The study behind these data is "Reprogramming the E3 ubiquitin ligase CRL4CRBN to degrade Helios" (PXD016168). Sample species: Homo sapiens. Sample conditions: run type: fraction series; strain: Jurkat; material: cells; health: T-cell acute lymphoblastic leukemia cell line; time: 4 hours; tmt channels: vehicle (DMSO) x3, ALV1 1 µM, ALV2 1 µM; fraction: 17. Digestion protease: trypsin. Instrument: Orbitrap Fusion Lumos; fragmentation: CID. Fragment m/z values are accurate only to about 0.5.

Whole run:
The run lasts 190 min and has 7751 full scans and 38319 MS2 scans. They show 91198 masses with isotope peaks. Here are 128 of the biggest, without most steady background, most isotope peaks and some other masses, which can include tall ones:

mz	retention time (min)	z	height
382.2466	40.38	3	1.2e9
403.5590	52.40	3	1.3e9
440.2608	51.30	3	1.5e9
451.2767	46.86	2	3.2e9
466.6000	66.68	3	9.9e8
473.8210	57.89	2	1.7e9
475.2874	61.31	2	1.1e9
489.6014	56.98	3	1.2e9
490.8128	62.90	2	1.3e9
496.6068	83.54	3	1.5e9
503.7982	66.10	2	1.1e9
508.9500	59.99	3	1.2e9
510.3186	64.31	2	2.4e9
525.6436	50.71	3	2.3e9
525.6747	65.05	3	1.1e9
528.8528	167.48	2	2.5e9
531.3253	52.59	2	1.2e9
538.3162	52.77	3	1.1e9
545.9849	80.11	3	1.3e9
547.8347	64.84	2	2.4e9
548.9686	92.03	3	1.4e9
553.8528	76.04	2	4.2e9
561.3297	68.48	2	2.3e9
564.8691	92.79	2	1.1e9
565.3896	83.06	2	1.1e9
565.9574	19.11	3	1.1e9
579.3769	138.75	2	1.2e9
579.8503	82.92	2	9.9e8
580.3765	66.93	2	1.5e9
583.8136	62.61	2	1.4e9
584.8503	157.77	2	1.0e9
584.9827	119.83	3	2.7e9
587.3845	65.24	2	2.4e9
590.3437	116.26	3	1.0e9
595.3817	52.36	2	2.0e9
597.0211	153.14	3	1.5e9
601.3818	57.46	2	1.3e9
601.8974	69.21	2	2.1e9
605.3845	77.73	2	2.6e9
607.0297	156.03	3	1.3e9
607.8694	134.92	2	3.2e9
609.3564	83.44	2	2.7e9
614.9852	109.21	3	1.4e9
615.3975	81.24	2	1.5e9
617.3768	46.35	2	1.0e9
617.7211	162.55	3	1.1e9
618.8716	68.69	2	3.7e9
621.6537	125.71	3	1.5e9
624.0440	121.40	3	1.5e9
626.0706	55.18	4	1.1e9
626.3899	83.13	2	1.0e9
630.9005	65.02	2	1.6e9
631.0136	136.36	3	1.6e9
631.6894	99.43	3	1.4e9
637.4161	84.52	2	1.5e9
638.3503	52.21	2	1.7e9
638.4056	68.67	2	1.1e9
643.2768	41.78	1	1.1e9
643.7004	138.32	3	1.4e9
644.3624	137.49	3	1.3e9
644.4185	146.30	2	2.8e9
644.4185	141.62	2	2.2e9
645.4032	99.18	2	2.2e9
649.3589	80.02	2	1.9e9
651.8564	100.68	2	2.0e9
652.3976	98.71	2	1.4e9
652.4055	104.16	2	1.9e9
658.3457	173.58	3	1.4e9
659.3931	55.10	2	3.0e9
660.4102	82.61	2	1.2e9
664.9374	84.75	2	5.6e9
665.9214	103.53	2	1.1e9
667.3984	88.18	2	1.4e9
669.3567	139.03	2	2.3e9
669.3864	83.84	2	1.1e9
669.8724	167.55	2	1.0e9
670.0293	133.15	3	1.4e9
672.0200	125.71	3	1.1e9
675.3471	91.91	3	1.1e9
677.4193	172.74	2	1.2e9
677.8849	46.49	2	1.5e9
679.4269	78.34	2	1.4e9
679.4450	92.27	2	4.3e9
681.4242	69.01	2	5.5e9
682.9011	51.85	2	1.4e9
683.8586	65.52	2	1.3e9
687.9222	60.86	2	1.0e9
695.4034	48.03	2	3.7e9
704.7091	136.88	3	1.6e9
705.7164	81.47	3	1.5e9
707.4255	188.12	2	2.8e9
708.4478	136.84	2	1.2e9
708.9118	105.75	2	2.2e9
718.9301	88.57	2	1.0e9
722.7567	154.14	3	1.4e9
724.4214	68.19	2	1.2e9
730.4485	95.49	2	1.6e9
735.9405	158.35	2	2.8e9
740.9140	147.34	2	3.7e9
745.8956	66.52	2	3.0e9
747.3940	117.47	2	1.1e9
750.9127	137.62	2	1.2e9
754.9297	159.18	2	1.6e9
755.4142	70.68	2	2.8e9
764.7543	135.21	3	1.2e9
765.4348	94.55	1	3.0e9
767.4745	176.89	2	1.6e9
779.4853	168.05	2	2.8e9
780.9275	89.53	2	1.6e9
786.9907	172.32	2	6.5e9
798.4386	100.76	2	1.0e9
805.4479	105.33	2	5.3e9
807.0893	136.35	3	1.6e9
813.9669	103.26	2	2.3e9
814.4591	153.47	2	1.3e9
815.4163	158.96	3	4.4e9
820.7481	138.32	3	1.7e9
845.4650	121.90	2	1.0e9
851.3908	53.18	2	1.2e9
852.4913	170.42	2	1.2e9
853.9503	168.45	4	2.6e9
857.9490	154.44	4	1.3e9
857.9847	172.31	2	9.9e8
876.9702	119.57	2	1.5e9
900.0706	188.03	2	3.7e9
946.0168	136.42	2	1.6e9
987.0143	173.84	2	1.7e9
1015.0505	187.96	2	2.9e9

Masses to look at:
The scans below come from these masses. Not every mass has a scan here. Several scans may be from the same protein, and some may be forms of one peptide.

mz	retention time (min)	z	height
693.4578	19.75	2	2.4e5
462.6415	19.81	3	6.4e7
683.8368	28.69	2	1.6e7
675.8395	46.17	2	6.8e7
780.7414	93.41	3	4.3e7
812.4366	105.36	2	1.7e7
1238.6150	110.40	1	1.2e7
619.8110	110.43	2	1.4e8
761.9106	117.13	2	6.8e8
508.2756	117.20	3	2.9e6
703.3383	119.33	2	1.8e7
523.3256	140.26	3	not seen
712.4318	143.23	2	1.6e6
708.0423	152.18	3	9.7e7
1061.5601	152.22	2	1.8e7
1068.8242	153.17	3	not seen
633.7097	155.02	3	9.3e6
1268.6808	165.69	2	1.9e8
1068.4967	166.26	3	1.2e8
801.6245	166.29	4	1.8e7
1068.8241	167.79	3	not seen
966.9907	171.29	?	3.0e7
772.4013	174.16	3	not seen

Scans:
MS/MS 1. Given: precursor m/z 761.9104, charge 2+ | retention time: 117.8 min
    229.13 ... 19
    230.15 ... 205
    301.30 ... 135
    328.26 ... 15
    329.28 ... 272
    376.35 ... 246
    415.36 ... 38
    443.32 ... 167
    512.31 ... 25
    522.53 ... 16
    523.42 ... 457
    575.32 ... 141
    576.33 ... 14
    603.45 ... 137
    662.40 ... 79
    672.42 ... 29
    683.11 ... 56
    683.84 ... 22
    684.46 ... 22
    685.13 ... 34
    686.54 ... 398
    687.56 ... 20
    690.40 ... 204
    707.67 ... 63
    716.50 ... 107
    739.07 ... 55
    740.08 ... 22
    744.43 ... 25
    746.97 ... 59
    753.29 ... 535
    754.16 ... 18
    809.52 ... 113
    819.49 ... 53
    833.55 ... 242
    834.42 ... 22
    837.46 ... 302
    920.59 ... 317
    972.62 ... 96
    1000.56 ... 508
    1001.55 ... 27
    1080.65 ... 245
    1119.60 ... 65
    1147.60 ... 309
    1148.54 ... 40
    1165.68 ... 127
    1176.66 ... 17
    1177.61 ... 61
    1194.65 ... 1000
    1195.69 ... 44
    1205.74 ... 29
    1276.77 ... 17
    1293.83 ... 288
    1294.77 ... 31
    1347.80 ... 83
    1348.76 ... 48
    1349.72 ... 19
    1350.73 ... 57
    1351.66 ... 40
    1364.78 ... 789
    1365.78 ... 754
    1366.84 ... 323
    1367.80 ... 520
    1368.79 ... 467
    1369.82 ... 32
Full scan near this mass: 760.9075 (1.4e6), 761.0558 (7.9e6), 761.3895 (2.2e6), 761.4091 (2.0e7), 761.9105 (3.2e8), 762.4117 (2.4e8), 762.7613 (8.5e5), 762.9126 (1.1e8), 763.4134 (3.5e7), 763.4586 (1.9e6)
Peptide: (tmt)-VNC(cam)SFYFK(tmt), 0.99
Source protein: Splicing factor U2AF 35 kDa subunit (U2AF1, Q01081) (or a close relative)
Fragment matches:
m/z 1194.65: y7
m/z 753.29: precursor-H2O++
m/z 1000.56: b6
m/z 523.42: y2
m/z 686.54: y3
m/z 920.59: y5
m/z 1147.60: b7
m/z 837.46: b5
m/z 329.28: b1
m/z 376.35: y1
m/z 1080.65: y6
m/z 833.55: y4
m/z 690.40: b4
m/z 443.32: b2
m/z 575.32: a3
m/z 603.45: b3
m/z 301.30: a1
m/z 809.52: a5
m/z 972.62: a6
m/z 662.40: a4
m/z 1119.60: a7
m/z 1177.61: y7-NH3
m/z 819.49: b5-H2O
m/z 1195.69: y7 isotope
m/z 1148.54: b7 isotope
m/z 415.36: a2
m/z 672.42: b4-H2O
m/z 1001.55: b6 isotope
m/z 834.42: y4 isotope
m/z 687.56: y3 isotope
m/z 1176.66: y7-H2O

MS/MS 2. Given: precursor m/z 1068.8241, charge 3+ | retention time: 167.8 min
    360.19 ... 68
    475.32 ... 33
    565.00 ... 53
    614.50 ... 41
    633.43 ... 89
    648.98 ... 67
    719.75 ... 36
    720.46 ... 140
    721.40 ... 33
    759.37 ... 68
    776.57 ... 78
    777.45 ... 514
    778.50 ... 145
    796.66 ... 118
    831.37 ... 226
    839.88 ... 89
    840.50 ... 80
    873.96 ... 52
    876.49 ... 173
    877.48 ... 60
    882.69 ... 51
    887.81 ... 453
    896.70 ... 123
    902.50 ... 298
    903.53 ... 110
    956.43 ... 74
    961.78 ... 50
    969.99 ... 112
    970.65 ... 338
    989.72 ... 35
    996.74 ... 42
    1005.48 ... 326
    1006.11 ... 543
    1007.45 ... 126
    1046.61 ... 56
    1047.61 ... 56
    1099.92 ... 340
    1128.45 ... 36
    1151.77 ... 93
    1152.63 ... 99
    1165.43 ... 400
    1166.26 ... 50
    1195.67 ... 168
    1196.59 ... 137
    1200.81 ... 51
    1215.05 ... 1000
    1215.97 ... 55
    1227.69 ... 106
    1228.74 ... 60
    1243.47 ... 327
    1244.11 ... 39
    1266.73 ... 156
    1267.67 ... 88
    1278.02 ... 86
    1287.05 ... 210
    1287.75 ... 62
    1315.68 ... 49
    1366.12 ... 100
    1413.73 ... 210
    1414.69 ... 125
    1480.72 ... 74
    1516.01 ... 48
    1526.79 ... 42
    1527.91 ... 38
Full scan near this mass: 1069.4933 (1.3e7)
Peptide: (tmt)-FSHDADPEVSYNSIFAMGMVGSGTN(deam)NAR, 0.75; else (tmt)-FSHDADPEVSYNSIFAMGMVGSGTNN(deam)AR, 0.10
Source protein: 26S proteasome non-ATPase regulatory subunit 2 (PSMD2, Q13200)
Fragment matches (first sequence):
m/z 1215.05: b20++
m/z 777.45: y8
m/z 887.81: b14-H2O++
m/z 1165.43: b19++
m/z 1099.92: b18++
m/z 1243.47: b21++
m/z 1005.48: b16++
m/z 902.50: b6
m/z 1287.05: b22++
m/z 1413.73: y14
m/z 876.49: y9
m/z 1195.67: y12
m/z 1266.73: y13
m/z 778.50: y8 isotope
m/z 720.46: y7
m/z 1196.59: y12 isotope
m/z 1007.45: y10
m/z 896.70: b14++
m/z 796.66: b12++
m/z 969.99: b15++
m/z 903.53: b6 isotope
m/z 1227.69: b9
m/z 633.43: y6
m/z 839.88: b13++
m/z 1267.67: y13 isotope
m/z 1278.02: b22-H2O++ or b22-NH3++
m/z 360.19: y3
m/z 877.48: y9 isotope
m/z 1228.74: b9 isotope
m/z 1046.61: y11-H2O
m/z 565.00: b8++
m/z 1200.81: y23-H2O++
m/z 1516.01: b27++
m/z 996.74: b16-H2O++
m/z 1526.79: y15
m/z 614.50: b9++
m/z 1527.91: y15 isotope
m/z 989.72: y19++
m/z 721.40: y7 isotope
m/z 475.32: y4

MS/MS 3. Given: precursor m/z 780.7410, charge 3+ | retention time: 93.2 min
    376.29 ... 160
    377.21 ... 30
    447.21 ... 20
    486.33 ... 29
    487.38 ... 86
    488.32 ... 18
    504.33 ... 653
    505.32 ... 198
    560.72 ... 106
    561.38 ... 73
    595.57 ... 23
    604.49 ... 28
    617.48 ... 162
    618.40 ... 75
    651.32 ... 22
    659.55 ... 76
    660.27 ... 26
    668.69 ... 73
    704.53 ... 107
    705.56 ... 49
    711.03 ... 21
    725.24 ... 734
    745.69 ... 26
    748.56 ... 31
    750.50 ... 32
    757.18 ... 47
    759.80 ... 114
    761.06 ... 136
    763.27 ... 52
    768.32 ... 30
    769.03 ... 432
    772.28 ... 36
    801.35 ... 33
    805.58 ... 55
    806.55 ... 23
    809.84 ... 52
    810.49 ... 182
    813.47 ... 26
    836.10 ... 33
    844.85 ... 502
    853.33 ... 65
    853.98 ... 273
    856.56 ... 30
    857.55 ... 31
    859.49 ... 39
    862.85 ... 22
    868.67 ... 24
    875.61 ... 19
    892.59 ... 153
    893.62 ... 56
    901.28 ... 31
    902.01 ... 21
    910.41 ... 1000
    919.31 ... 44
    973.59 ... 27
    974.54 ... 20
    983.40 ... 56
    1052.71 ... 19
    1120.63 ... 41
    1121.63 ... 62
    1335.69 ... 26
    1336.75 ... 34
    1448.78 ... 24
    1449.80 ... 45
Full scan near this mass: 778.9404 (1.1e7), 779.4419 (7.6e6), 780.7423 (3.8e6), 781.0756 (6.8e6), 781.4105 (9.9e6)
Peptide: (tmt)-QEDQENFSQISTSIQK(tmt), 0.99
Source protein: Protein NPAT (NPAT, Q14207)
Fragment matches:
m/z 910.41: b14-H2O++
m/z 725.24: b10++
m/z 504.33: y2
m/z 505.32: y2 isotope
m/z 617.48: y3
m/z 376.29: y1
m/z 892.59: y6
m/z 759.80: b11-H2O++ or b11-NH3++
m/z 704.53: y4
m/z 560.72: b7++
m/z 487.38: b2 or y2-NH3
m/z 618.40: y3 isotope
m/z 893.62: y6 isotope
m/z 805.58: y5
m/z 705.56: y4 isotope
m/z 1120.63: b7
m/z 859.49: b5
m/z 377.21: y1 isotope
m/z 486.33: y2-H2O
m/z 604.49: b8++
m/z 973.59: b6
m/z 1335.69: b9
m/z 1448.78: b10
m/z 806.55: y5 isotope
m/z 974.54: b6 isotope

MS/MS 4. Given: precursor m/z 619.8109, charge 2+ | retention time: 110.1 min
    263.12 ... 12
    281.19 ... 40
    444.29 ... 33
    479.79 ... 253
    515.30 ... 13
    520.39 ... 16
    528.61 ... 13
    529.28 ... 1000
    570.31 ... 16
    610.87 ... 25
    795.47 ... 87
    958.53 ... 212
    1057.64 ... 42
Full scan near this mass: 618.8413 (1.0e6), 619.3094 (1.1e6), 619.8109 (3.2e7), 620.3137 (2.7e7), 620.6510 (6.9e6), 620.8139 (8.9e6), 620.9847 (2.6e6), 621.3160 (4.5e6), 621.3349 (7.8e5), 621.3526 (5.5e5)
Peptide: (tmt)-ESYSVYVY, 0.90
Source protein: Histone H2B type 1-D (H2BC5, P58876) (or a close relative)
Fragment matches:
m/z 958.53: b6
m/z 795.47: b5
m/z 1057.64: b7
m/z 281.19: y2
m/z 444.29: y3
m/z 610.87: precursor-H2O++
m/z 263.12: y2-H2O

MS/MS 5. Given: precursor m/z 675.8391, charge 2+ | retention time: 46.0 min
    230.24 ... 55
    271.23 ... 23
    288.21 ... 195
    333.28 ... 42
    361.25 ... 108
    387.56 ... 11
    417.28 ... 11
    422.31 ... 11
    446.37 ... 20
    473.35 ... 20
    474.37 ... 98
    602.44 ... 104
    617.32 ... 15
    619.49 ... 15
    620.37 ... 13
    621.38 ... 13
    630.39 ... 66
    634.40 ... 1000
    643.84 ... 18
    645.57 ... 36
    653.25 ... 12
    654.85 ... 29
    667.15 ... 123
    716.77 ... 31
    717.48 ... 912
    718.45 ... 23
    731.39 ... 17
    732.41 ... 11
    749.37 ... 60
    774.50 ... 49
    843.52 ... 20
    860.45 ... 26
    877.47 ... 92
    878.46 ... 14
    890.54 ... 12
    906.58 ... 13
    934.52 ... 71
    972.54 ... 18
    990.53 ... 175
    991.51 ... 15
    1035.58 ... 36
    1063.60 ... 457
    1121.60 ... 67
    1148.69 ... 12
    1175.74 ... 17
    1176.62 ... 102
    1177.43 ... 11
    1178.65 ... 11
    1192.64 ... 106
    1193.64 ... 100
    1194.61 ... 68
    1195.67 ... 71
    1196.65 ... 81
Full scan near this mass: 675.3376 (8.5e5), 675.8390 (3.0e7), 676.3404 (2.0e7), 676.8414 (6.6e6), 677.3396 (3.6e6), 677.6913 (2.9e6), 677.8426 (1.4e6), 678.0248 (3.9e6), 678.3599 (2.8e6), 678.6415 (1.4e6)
Peptide: (tmt)-MLQDGC(cam)ELR, 0.99
Source protein: 3'-5' exoribonuclease 1 (ERI1, Q8IV48)
Fragment matches:
m/z 634.40: y5
m/z 717.48: b4
m/z 1063.60: b7
m/z 288.21: y2
m/z 990.53: y8
m/z 667.15: precursor-H2O++
m/z 361.25: b1
m/z 602.44: b3
m/z 1176.62: b8
m/z 474.37: b2
m/z 877.47: y7
m/z 934.52: b6
m/z 749.37: y6
m/z 774.50: b5
m/z 333.28: a1
m/z 1035.58: a7
m/z 860.45: y7-NH3
m/z 271.23: y2-NH3
m/z 718.45: b4 isotope
m/z 446.37: a2
m/z 991.51: y8 isotope
m/z 878.46: y7 isotope
m/z 1177.43: b8 isotope
m/z 417.28: y3

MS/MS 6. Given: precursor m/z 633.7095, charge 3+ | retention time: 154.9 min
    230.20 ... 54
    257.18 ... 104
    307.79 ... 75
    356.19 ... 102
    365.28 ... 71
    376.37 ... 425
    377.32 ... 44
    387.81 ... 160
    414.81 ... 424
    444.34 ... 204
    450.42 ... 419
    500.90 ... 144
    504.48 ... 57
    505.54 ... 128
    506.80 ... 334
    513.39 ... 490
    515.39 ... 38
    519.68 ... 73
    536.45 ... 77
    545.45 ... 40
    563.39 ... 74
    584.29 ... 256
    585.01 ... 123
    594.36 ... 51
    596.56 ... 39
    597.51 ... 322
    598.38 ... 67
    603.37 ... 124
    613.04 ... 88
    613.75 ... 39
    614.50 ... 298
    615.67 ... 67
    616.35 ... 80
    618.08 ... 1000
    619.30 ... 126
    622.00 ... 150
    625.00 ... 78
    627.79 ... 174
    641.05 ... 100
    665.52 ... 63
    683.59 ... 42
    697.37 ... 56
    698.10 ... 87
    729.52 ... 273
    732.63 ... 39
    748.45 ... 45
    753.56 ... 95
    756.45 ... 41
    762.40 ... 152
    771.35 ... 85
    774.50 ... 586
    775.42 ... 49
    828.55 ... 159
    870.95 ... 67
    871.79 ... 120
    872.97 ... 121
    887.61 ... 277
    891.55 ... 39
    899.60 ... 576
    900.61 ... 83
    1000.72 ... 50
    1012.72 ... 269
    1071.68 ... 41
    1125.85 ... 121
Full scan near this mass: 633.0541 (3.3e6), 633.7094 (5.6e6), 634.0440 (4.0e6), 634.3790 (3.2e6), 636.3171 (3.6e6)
Peptide: (tmt)-EGVTLVAILC(cam)THK(tmt), 0.99
Source protein: Probable thioesterase PNKD (PNKD, Q8N490)
Fragment matches:
m/z 774.50: y4
m/z 899.60: b7
m/z 513.39: y2
m/z 376.37: y1
m/z 414.81: b6++
m/z 450.42: b7++
m/z 506.80: b8++
m/z 614.50: y3
m/z 887.61: y5
m/z 729.52: b5
m/z 1012.72: b8
m/z 444.34: y5++
m/z 627.79: precursor-H2O+++
m/z 387.81: y4++
m/z 828.55: b6
m/z 500.90: y6++
m/z 1125.85: b9
m/z 257.18: y2++
m/z 753.56: b12-H2O++
m/z 771.35: y12++
m/z 900.61: b7 isotope
m/z 616.35: b4
m/z 536.45: y7++
m/z 307.79: y3++
m/z 563.39: b9++
m/z 615.67: y3 isotope
m/z 1000.72: y6
m/z 775.42: y4 isotope
m/z 377.32: y1 isotope
m/z 756.45: y4-H2O
m/z 1071.68: y7
m/z 515.39: b3

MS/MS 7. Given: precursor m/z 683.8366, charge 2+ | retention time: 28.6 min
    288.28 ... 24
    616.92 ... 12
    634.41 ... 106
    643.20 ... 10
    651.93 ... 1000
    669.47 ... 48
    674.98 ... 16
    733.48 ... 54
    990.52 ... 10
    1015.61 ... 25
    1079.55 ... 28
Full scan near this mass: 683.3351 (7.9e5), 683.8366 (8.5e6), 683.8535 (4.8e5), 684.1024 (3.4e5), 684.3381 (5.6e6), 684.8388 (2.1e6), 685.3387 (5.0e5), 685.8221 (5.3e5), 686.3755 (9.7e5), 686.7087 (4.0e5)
Against scan 5, the neutral mass is about 15.99 Da heavier. The peaks in common include scan 5's y2, y5 and y8. Moved by the same mass: that scan's b4 to 733.48, b7 to 1079.55.
Peptide: (tmt)-M(ox)LQDGC(cam)ELR, 0.90
Source protein: 3'-5' exoribonuclease 1 (ERI1, Q8IV48)
Fragment matches:
m/z 634.41: y5
m/z 733.48: b4
m/z 1079.55: b7
m/z 288.28: y2
m/z 990.52: y8

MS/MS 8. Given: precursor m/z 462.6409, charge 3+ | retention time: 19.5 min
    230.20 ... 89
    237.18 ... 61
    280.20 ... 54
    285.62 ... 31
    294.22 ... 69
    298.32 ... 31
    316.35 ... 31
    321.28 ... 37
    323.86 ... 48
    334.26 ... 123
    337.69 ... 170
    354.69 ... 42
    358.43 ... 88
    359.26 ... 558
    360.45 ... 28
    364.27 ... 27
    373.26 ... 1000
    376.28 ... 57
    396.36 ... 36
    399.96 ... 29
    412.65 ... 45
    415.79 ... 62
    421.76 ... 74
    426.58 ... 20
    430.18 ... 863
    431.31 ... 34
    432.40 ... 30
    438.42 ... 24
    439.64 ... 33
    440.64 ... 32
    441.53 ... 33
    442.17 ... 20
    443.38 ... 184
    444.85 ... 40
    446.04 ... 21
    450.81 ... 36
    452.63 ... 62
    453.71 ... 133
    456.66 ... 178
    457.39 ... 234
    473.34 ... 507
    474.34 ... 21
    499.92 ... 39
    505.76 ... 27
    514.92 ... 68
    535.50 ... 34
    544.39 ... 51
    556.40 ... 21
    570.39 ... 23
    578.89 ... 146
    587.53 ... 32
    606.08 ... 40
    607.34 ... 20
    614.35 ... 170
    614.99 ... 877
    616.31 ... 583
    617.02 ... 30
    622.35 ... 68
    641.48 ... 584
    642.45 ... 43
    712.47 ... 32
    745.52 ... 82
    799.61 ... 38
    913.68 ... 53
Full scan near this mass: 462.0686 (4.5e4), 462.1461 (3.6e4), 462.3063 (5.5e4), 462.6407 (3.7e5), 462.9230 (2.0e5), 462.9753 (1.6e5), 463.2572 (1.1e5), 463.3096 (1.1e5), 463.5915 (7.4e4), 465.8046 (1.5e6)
Peptide: (tmt)-K(tmt)SAPAPK(tmt), 0.99
Source protein: Histone H2B type 1-D (H2BC5, P58876) (or a close relative)
Fragment matches:
m/z 373.26: b3++
m/z 641.48: y4
m/z 359.26: y1-NH3
m/z 473.34: y2
m/z 457.39: b5++
m/z 456.66: precursor-H2O+++
m/z 337.69: b2++
m/z 358.43: y1-H2O
m/z 745.52: b3
m/z 376.28: y1
m/z 913.68: b5
m/z 544.39: y3
m/z 642.45: y4 isotope
m/z 799.61: y6
m/z 321.28: y4++
m/z 712.47: y5
m/z 587.53: b1
m/z 360.45: y1-NH3 isotope
m/z 474.34: y2 isotope

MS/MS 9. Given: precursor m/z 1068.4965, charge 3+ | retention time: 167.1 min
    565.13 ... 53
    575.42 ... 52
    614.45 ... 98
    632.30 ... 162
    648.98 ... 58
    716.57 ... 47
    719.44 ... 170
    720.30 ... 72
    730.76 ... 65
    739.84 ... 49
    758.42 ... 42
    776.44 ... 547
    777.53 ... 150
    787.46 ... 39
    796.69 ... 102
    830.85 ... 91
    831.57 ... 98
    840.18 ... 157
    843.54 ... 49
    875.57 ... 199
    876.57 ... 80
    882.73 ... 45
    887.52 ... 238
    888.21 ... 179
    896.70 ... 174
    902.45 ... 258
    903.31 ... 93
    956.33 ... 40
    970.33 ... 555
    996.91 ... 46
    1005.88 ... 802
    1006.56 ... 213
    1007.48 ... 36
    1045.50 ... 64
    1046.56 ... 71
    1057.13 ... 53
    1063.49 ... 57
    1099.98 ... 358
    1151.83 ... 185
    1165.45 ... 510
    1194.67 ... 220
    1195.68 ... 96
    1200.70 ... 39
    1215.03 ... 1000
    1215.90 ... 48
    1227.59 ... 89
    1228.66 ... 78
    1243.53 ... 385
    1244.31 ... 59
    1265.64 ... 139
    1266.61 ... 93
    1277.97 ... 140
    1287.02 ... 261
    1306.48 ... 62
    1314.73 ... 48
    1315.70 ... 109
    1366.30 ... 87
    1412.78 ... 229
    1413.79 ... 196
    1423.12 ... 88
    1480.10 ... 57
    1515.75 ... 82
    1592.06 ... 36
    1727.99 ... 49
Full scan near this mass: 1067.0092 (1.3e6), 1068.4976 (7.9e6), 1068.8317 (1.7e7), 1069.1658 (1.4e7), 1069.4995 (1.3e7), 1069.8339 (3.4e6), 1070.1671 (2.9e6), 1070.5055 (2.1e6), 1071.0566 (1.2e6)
Peptide: (tmt)-FSHDADPEVSYNSIFAMGMVGSGTNNAR, 0.99
Source protein: 26S proteasome non-ATPase regulatory subunit 2 (PSMD2, Q13200)
Fragment matches:
m/z 1215.03: b20++
m/z 1005.88: b16++
m/z 970.33: b15++
m/z 776.44: y8
m/z 1165.45: b19++
m/z 1243.53: b21++
m/z 1099.98: b18++
m/z 1287.02: b22++
m/z 902.45: b6
m/z 887.52: b14-H2O++
m/z 1412.78: y14
m/z 1194.67: y12
m/z 1006.56: y10
m/z 875.57: y9
m/z 1413.79: y14 isotope
m/z 1151.83: y22++
m/z 896.70: b14++
m/z 719.44: y7
m/z 632.30: y6
m/z 840.18: b13++
m/z 777.53: y8 isotope
m/z 1265.64: y13
m/z 796.69: b12++
m/z 614.45: b9++ or y6-H2O
m/z 1195.68: y12 isotope
m/z 903.31: b6 isotope
m/z 1266.61: y13 isotope
m/z 1227.59: b9
m/z 1423.12: b25++
m/z 876.57: y9 isotope
m/z 1228.66: b9 isotope
m/z 720.30: y7 isotope
m/z 1046.56: y11-NH3
m/z 1045.50: y11-H2O
m/z 1063.49: y11
m/z 575.42: y5
m/z 1314.73: b10
m/z 716.57: b4
m/z 758.42: y8-H2O
m/z 787.46: b5
m/z 1007.48: y10 isotope

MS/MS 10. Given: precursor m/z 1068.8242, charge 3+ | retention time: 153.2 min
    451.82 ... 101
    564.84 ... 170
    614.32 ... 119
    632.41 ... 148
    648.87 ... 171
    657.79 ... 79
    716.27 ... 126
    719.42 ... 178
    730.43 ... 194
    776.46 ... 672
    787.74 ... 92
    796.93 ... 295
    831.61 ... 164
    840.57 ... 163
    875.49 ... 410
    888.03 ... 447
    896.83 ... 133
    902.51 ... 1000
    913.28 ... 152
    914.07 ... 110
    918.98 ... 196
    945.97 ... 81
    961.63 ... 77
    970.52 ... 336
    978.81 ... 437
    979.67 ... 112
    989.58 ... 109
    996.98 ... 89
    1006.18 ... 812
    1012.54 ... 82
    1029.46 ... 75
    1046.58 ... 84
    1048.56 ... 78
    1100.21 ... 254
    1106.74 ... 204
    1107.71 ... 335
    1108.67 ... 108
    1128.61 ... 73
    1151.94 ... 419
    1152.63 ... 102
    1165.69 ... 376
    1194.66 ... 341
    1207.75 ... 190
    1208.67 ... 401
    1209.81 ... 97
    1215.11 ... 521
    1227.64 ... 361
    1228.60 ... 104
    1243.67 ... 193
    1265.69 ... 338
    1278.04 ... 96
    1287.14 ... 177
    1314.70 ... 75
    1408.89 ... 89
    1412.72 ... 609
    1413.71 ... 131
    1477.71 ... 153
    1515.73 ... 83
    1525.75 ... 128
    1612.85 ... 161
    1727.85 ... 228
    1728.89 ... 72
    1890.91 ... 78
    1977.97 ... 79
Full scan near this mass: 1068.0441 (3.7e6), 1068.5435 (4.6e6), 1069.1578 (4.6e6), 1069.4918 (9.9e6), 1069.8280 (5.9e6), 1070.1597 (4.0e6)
Relative to scan 9, this peptide measures about 0.98 Da heavier. The peaks in common include scan 9's y6, y7, y8, y9, y12, y13, y14 and y22++.
Peptide: (tmt)-FSHDADPEVSYN(deam)SIFAMGMVGSGTNNAR, 0.98
Source protein: 26S proteasome non-ATPase regulatory subunit 2 (PSMD2, Q13200)
Fragment matches:
m/z 902.51: b6
m/z 1006.18: b16++
m/z 776.46: y8
m/z 1412.72: y14
m/z 1215.11: b20++
m/z 888.03: b14-H2O++
m/z 1151.94: y22++
m/z 875.49: y9
m/z 1165.69: b19++
m/z 1227.64: b9
m/z 1194.66: y12
m/z 1265.69: y13
m/z 970.52: b15++
m/z 796.93: b12++
m/z 1100.21: b18++
m/z 1727.85: y17
m/z 1243.67: b21++
m/z 719.42: y7
m/z 1287.14: b22++
m/z 564.84: b8++
m/z 840.57: b13++
m/z 1612.85: y16
m/z 1477.71: b11
m/z 632.41: y6
m/z 896.83: b14++
m/z 1413.71: y14 isotope
m/z 1525.75: y15
m/z 614.32: y6-H2O or b9++
m/z 989.58: y19++
m/z 1228.60: b9 isotope
m/z 451.82: b6++
m/z 996.98: b16-H2O++
m/z 1046.58: y11-NH3
m/z 1515.73: b27++
m/z 945.97: y18++
m/z 657.79: b10++
m/z 1977.97: y19
m/z 1890.91: y18
m/z 961.63: b15-H2O++
m/z 1314.70: b10
m/z 1128.61: b8
m/z 1728.89: y17 isotope

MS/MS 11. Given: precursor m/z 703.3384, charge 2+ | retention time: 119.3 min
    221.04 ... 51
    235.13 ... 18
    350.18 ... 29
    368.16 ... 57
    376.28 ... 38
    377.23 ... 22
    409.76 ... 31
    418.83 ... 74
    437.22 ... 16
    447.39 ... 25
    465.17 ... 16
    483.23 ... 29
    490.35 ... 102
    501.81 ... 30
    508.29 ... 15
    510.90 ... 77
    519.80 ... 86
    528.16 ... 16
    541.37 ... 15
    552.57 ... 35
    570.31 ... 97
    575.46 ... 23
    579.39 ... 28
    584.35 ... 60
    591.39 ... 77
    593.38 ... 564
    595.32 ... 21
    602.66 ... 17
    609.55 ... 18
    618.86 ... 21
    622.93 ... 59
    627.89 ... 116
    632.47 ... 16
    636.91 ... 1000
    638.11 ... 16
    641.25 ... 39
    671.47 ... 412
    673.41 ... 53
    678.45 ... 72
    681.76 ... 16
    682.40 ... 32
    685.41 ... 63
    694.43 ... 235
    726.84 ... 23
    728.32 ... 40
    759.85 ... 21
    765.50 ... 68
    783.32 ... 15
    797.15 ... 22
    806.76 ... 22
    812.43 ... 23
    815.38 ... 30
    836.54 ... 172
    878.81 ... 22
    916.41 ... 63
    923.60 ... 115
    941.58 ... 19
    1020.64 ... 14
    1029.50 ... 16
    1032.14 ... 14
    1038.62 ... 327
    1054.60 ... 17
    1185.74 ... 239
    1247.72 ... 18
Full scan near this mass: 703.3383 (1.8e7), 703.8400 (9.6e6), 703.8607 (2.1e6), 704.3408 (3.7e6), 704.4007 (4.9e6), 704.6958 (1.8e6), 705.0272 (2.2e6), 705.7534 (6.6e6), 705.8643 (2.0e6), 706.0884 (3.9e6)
Peptide: (tmt)-FITSSASDFSD, 0.99
Source protein: 3'-5' exoribonuclease 1 (ERI1, Q8IV48)
Fragment matches:
m/z 1038.62: b8
m/z 1185.74: b9
m/z 694.43: precursor-H2O++
m/z 836.54: b6
m/z 923.60: b7
m/z 490.35: b2
m/z 570.31: y5
m/z 591.39: b3
m/z 678.45: b4
m/z 765.50: b5
m/z 916.41: y9
m/z 368.16: y3
m/z 221.04: y2
m/z 728.32: y7
m/z 641.25: y6
m/z 815.38: y8
m/z 350.18: y3-H2O
m/z 483.23: y4

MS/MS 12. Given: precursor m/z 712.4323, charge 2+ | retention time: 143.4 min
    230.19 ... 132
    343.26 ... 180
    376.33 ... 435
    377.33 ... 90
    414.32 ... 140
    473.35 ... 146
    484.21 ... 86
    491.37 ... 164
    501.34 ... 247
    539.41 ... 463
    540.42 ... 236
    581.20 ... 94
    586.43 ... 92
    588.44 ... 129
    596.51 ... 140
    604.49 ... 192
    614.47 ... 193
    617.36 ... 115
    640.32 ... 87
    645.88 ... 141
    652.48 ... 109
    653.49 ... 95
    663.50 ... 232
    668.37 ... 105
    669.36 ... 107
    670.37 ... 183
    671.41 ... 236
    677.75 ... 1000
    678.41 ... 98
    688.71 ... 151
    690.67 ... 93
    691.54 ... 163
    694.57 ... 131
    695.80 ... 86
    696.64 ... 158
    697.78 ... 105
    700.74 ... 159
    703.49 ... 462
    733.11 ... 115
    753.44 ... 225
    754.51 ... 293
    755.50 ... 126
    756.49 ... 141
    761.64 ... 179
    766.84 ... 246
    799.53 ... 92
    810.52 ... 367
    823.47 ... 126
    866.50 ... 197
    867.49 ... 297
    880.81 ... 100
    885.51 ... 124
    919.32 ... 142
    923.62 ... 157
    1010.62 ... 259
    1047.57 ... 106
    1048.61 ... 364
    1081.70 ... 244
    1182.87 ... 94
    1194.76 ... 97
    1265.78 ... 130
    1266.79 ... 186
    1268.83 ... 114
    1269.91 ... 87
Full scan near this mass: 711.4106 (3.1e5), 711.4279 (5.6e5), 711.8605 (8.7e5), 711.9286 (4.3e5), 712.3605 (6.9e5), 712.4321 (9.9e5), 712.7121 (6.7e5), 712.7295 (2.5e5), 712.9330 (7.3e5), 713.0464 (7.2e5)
Peptide: (tmt)-LASIFGTEK(tmt), 0.99
Source protein: Splicing factor U2AF 35 kDa subunit (U2AF1, Q01081) (or a close relative)
Fragment matches:
m/z 703.49: precursor-H2O++
m/z 376.33: y1
m/z 810.52: y5
m/z 1048.61: b8
m/z 1010.62: y7
m/z 501.34: b3
m/z 1081.70: y8
m/z 663.50: y4
m/z 614.47: b4
m/z 343.26: b1
m/z 761.64: b5
m/z 923.62: y6
m/z 473.35: a3
m/z 596.51: b4-H2O
m/z 414.32: b2
m/z 588.44: y3-H2O
m/z 586.43: a4
m/z 377.33: y1 isotope

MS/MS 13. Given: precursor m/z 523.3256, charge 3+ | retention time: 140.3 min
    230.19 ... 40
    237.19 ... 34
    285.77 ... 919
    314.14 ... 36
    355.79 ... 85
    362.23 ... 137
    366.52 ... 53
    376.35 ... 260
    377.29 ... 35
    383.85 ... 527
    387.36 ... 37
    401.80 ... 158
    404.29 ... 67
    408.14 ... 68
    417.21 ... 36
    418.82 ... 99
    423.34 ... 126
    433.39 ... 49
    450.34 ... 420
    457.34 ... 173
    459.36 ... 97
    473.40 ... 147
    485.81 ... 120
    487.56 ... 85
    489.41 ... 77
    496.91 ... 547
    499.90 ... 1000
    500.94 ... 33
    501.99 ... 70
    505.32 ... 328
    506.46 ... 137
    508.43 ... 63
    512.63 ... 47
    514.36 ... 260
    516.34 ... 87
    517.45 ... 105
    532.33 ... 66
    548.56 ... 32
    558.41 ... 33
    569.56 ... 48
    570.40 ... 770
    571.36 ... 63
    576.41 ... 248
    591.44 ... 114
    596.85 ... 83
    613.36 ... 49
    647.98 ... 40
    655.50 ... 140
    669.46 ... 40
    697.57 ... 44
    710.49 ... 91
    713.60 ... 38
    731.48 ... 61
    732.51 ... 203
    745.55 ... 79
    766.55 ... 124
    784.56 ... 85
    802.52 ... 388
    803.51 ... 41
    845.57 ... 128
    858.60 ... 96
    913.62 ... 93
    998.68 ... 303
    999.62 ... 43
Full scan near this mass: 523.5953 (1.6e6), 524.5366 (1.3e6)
Peptide: (tmt)-SIPQFPVPPK(tmt), 0.99
Source protein: Protein NPAT (NPAT, Q14207)
Fragment matches:
m/z 499.90: b7++
m/z 285.77: y3++
m/z 570.40: y3
m/z 383.85: y5++
m/z 450.34: b6++
m/z 802.52: b5
m/z 998.68: b7
m/z 376.35: y1
m/z 457.34: y6++
m/z 401.80: b5++
m/z 473.40: y2
m/z 655.50: b4
m/z 766.55: y5
m/z 517.45: precursor-H2O+++
m/z 913.62: y6
m/z 784.56: b5-H2O
m/z 596.85: b9++
m/z 571.36: y3 isotope
m/z 999.62: b7 isotope
m/z 803.51: b5 isotope
m/z 669.46: y4
m/z 377.29: y1 isotope
m/z 237.19: y2++
m/z 548.56: b8++

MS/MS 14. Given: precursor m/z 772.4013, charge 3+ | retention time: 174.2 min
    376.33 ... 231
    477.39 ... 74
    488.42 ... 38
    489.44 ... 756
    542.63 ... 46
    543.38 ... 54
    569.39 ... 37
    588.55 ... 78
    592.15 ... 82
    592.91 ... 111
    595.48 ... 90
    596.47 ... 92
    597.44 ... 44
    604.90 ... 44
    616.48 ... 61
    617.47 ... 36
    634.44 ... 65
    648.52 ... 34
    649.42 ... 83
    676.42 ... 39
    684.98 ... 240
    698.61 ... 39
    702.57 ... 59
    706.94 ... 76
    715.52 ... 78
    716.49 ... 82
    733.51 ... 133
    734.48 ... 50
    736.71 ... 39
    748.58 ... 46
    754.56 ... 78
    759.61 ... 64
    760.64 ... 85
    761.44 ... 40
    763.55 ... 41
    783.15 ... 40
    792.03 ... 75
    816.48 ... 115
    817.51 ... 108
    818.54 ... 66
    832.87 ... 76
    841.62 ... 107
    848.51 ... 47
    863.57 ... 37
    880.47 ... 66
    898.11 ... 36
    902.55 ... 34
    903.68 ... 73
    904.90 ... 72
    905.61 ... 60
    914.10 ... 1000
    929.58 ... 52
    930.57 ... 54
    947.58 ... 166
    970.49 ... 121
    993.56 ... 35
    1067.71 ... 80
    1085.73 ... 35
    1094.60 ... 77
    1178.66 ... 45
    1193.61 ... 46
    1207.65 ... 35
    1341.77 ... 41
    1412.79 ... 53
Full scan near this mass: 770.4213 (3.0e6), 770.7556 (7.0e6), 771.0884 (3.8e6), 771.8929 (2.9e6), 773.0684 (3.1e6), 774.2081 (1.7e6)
Peptide: SFANTLVDVC(cam)AYAGSGNVLK(tmt), 0.99
Source protein: 26S proteasome non-ATPase regulatory subunit 2 (PSMD2, Q13200)
Fragment matches:
m/z 914.10: b18++
m/z 489.44: y2
m/z 684.98: y11++
m/z 376.33: y1
m/z 947.58: b9
m/z 733.51: b7
m/z 970.49: b19++
m/z 841.62: y14++
m/z 716.49: b7-NH3
m/z 715.52: b7-H2O
m/z 588.55: y3
m/z 706.94: b13++
m/z 792.03: y13++
m/z 903.68: y7
m/z 634.44: b6
m/z 759.61: y5
m/z 616.48: b6-H2O
m/z 702.57: y4
m/z 930.57: b9-NH3
m/z 1412.79: b13
m/z 929.58: b9-H2O
m/z 848.51: b8
m/z 1178.66: b11
m/z 604.90: y10++
m/z 1341.77: b12
m/z 569.39: y9++
m/z 898.11: y15++

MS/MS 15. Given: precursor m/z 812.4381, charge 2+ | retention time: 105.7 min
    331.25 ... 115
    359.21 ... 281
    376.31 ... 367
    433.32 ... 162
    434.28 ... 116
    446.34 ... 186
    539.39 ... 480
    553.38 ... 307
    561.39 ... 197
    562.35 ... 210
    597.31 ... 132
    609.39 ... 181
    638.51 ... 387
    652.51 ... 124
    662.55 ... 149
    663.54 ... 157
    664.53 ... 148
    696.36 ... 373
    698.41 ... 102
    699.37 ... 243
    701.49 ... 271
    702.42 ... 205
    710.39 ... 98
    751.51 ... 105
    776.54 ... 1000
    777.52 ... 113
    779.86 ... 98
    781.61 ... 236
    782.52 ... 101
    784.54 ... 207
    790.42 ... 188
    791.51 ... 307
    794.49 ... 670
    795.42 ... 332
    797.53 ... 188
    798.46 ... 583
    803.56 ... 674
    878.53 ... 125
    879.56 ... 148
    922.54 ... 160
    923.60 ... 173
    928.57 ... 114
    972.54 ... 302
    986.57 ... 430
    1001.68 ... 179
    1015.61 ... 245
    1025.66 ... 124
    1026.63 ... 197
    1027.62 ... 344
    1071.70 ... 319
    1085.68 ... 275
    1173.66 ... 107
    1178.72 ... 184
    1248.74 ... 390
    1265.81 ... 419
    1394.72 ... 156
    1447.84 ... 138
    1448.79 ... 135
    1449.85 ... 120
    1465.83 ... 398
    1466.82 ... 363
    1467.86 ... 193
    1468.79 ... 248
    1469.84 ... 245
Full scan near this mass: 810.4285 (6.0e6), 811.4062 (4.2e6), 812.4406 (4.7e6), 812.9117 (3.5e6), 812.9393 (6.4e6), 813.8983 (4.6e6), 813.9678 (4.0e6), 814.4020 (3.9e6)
Peptide: unassigned

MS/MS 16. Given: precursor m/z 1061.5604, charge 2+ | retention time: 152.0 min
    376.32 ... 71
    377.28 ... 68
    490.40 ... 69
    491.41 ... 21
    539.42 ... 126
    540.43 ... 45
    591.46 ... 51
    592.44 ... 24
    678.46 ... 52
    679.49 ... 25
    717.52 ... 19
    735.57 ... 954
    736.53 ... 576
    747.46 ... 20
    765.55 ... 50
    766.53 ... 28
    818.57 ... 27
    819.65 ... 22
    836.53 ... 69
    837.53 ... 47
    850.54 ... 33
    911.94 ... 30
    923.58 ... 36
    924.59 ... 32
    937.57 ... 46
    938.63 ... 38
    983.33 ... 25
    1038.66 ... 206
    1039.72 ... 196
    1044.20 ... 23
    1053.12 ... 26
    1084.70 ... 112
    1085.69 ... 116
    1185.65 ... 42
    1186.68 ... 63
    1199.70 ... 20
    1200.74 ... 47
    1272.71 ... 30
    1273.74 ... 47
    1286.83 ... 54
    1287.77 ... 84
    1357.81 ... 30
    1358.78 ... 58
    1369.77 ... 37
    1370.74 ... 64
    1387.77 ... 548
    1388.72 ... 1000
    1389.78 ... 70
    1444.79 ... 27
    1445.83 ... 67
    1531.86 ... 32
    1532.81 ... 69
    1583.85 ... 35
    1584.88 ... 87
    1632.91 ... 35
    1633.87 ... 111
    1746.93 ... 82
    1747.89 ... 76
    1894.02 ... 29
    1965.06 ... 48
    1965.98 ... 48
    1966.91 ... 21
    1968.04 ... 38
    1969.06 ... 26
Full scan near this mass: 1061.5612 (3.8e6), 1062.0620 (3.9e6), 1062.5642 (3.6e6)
Relative to scan 11, this peptide measures about 716.44 Da heavier. Shared peaks include scan 11's b2, b3, b4, b5, b6, b7, b8 and b9. Shifted by that mass: scan 11's y2 to 937.57 (y6 here), y3 to 1084.70 (y7 here), y4 to 1199.70 (y8 here), y5 to 1286.83 (y9 here), y6 to 1357.81 (y10 here).
Peptide: (tmt)-FITSSASDFSDPVYK(tmt), 0.99
Source protein: 3'-5' exoribonuclease 1 (ERI1, Q8IV48)
Fragment matches:
m/z 735.57: y4
m/z 736.53: y4 isotope
m/z 1387.77: b11
m/z 1038.66: b8
m/z 539.42: y2
m/z 1084.70: y7
m/z 1746.93: b14
m/z 1747.89: b14 isotope
m/z 376.32: y1
m/z 490.40: b2
m/z 836.53: b6
m/z 377.28: b1
m/z 1370.74: b11-NH3
m/z 1286.83: y9
m/z 678.46: b4
m/z 591.46: b3
m/z 765.55: b5
m/z 837.53: b6 isotope
m/z 937.57: y6
m/z 540.43: y2 isotope
m/z 1185.65: b9
m/z 1369.77: b11-H2O
m/z 923.58: b7
m/z 1632.91: y13
m/z 1583.85: b13
m/z 850.54: y5
m/z 1531.86: y12
m/z 1272.71: b10
m/z 1357.81: y10
m/z 818.57: b6-H2O
m/z 1444.79: y11
m/z 592.44: b3 isotope
m/z 491.41: b2 isotope
m/z 747.46: b5-H2O
m/z 1199.70: y8
m/z 717.52: y4-H2O

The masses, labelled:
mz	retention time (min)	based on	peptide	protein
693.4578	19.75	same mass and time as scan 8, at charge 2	(tmt)-K(tmt)SAPAPK(tmt)	H2BC5 (or a close relative)
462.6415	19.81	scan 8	(tmt)-K(tmt)SAPAPK(tmt)	H2BC5 (or a close relative)
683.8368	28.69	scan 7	(tmt)-M(ox)LQDGC(cam)ELR	ERI1
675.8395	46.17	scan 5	(tmt)-MLQDGC(cam)ELR	ERI1
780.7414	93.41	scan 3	(tmt)-QEDQENFSQISTSIQK(tmt)	NPAT
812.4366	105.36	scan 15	unassigned	-
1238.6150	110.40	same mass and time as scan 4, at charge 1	(tmt)-ESYSVYVY	H2BC5 (or a close relative)
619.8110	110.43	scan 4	(tmt)-ESYSVYVY	H2BC5 (or a close relative)
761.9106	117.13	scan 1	(tmt)-VNC(cam)SFYFK(tmt)	U2AF1 (or a close relative)
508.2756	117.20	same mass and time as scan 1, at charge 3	(tmt)-VNC(cam)SFYFK(tmt)	U2AF1 (or a close relative)
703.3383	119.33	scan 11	(tmt)-FITSSASDFSD	ERI1
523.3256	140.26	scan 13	(tmt)-SIPQFPVPPK(tmt)	NPAT
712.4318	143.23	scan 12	(tmt)-LASIFGTEK(tmt)	U2AF1 (or a close relative)
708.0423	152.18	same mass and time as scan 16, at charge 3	(tmt)-FITSSASDFSDPVYK(tmt)	ERI1
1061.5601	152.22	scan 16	(tmt)-FITSSASDFSDPVYK(tmt)	ERI1
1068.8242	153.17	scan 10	(tmt)-FSHDADPEVSYN(deam)SIFAMGMVGSGTNNAR	PSMD2
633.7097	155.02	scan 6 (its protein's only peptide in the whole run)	(tmt)-EGVTLVAILC(cam)THK(tmt)	PNKD (rests on one peptide)
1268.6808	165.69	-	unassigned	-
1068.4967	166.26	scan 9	(tmt)-FSHDADPEVSYNSIFAMGMVGSGTNNAR	PSMD2
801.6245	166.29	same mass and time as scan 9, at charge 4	(tmt)-FSHDADPEVSYNSIFAMGMVGSGTNNAR	PSMD2
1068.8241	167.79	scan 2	(tmt)-FSHDADPEVSYNSIFAMGMVGSGTN(deam)NAR (site uncertain)	PSMD2
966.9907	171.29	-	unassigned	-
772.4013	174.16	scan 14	SFANTLVDVC(cam)AYAGSGNVLK(tmt)	PSMD2

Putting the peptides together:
- Scans 1 and 12: 2 peptides of Splicing factor U2AF 35 kDa subunit (U2AF1, Q01081). These scans cover residues 5-13 and 16-23 of its 240 residues. Each could also come from a close relative.
- Scans 2, 9, 10 and 14: 2 peptides of 26S proteasome non-ATPase regulatory subunit 2 (PSMD2, Q13200). These scans cover residues 589-608 and 713-740 of its 908 residues.
- Scans 3 and 13: 2 peptides of Protein NPAT (NPAT, Q14207). These scans cover residues 410-425 and 981-990 of its 1427 residues.
- Scans 4 and 8: 2 peptides of Histone H2B type 1-D (H2BC5, P58876). These scans cover residues 6-12 and 36-43 of its 126 residues. Each could also come from a close relative.
- Scans 5, 7, 11 and 16: 3 peptides of 3'-5' exoribonuclease 1 (ERI1, Q8IV48). These scans cover residues 53-67 and 309-317 of its 349 residues.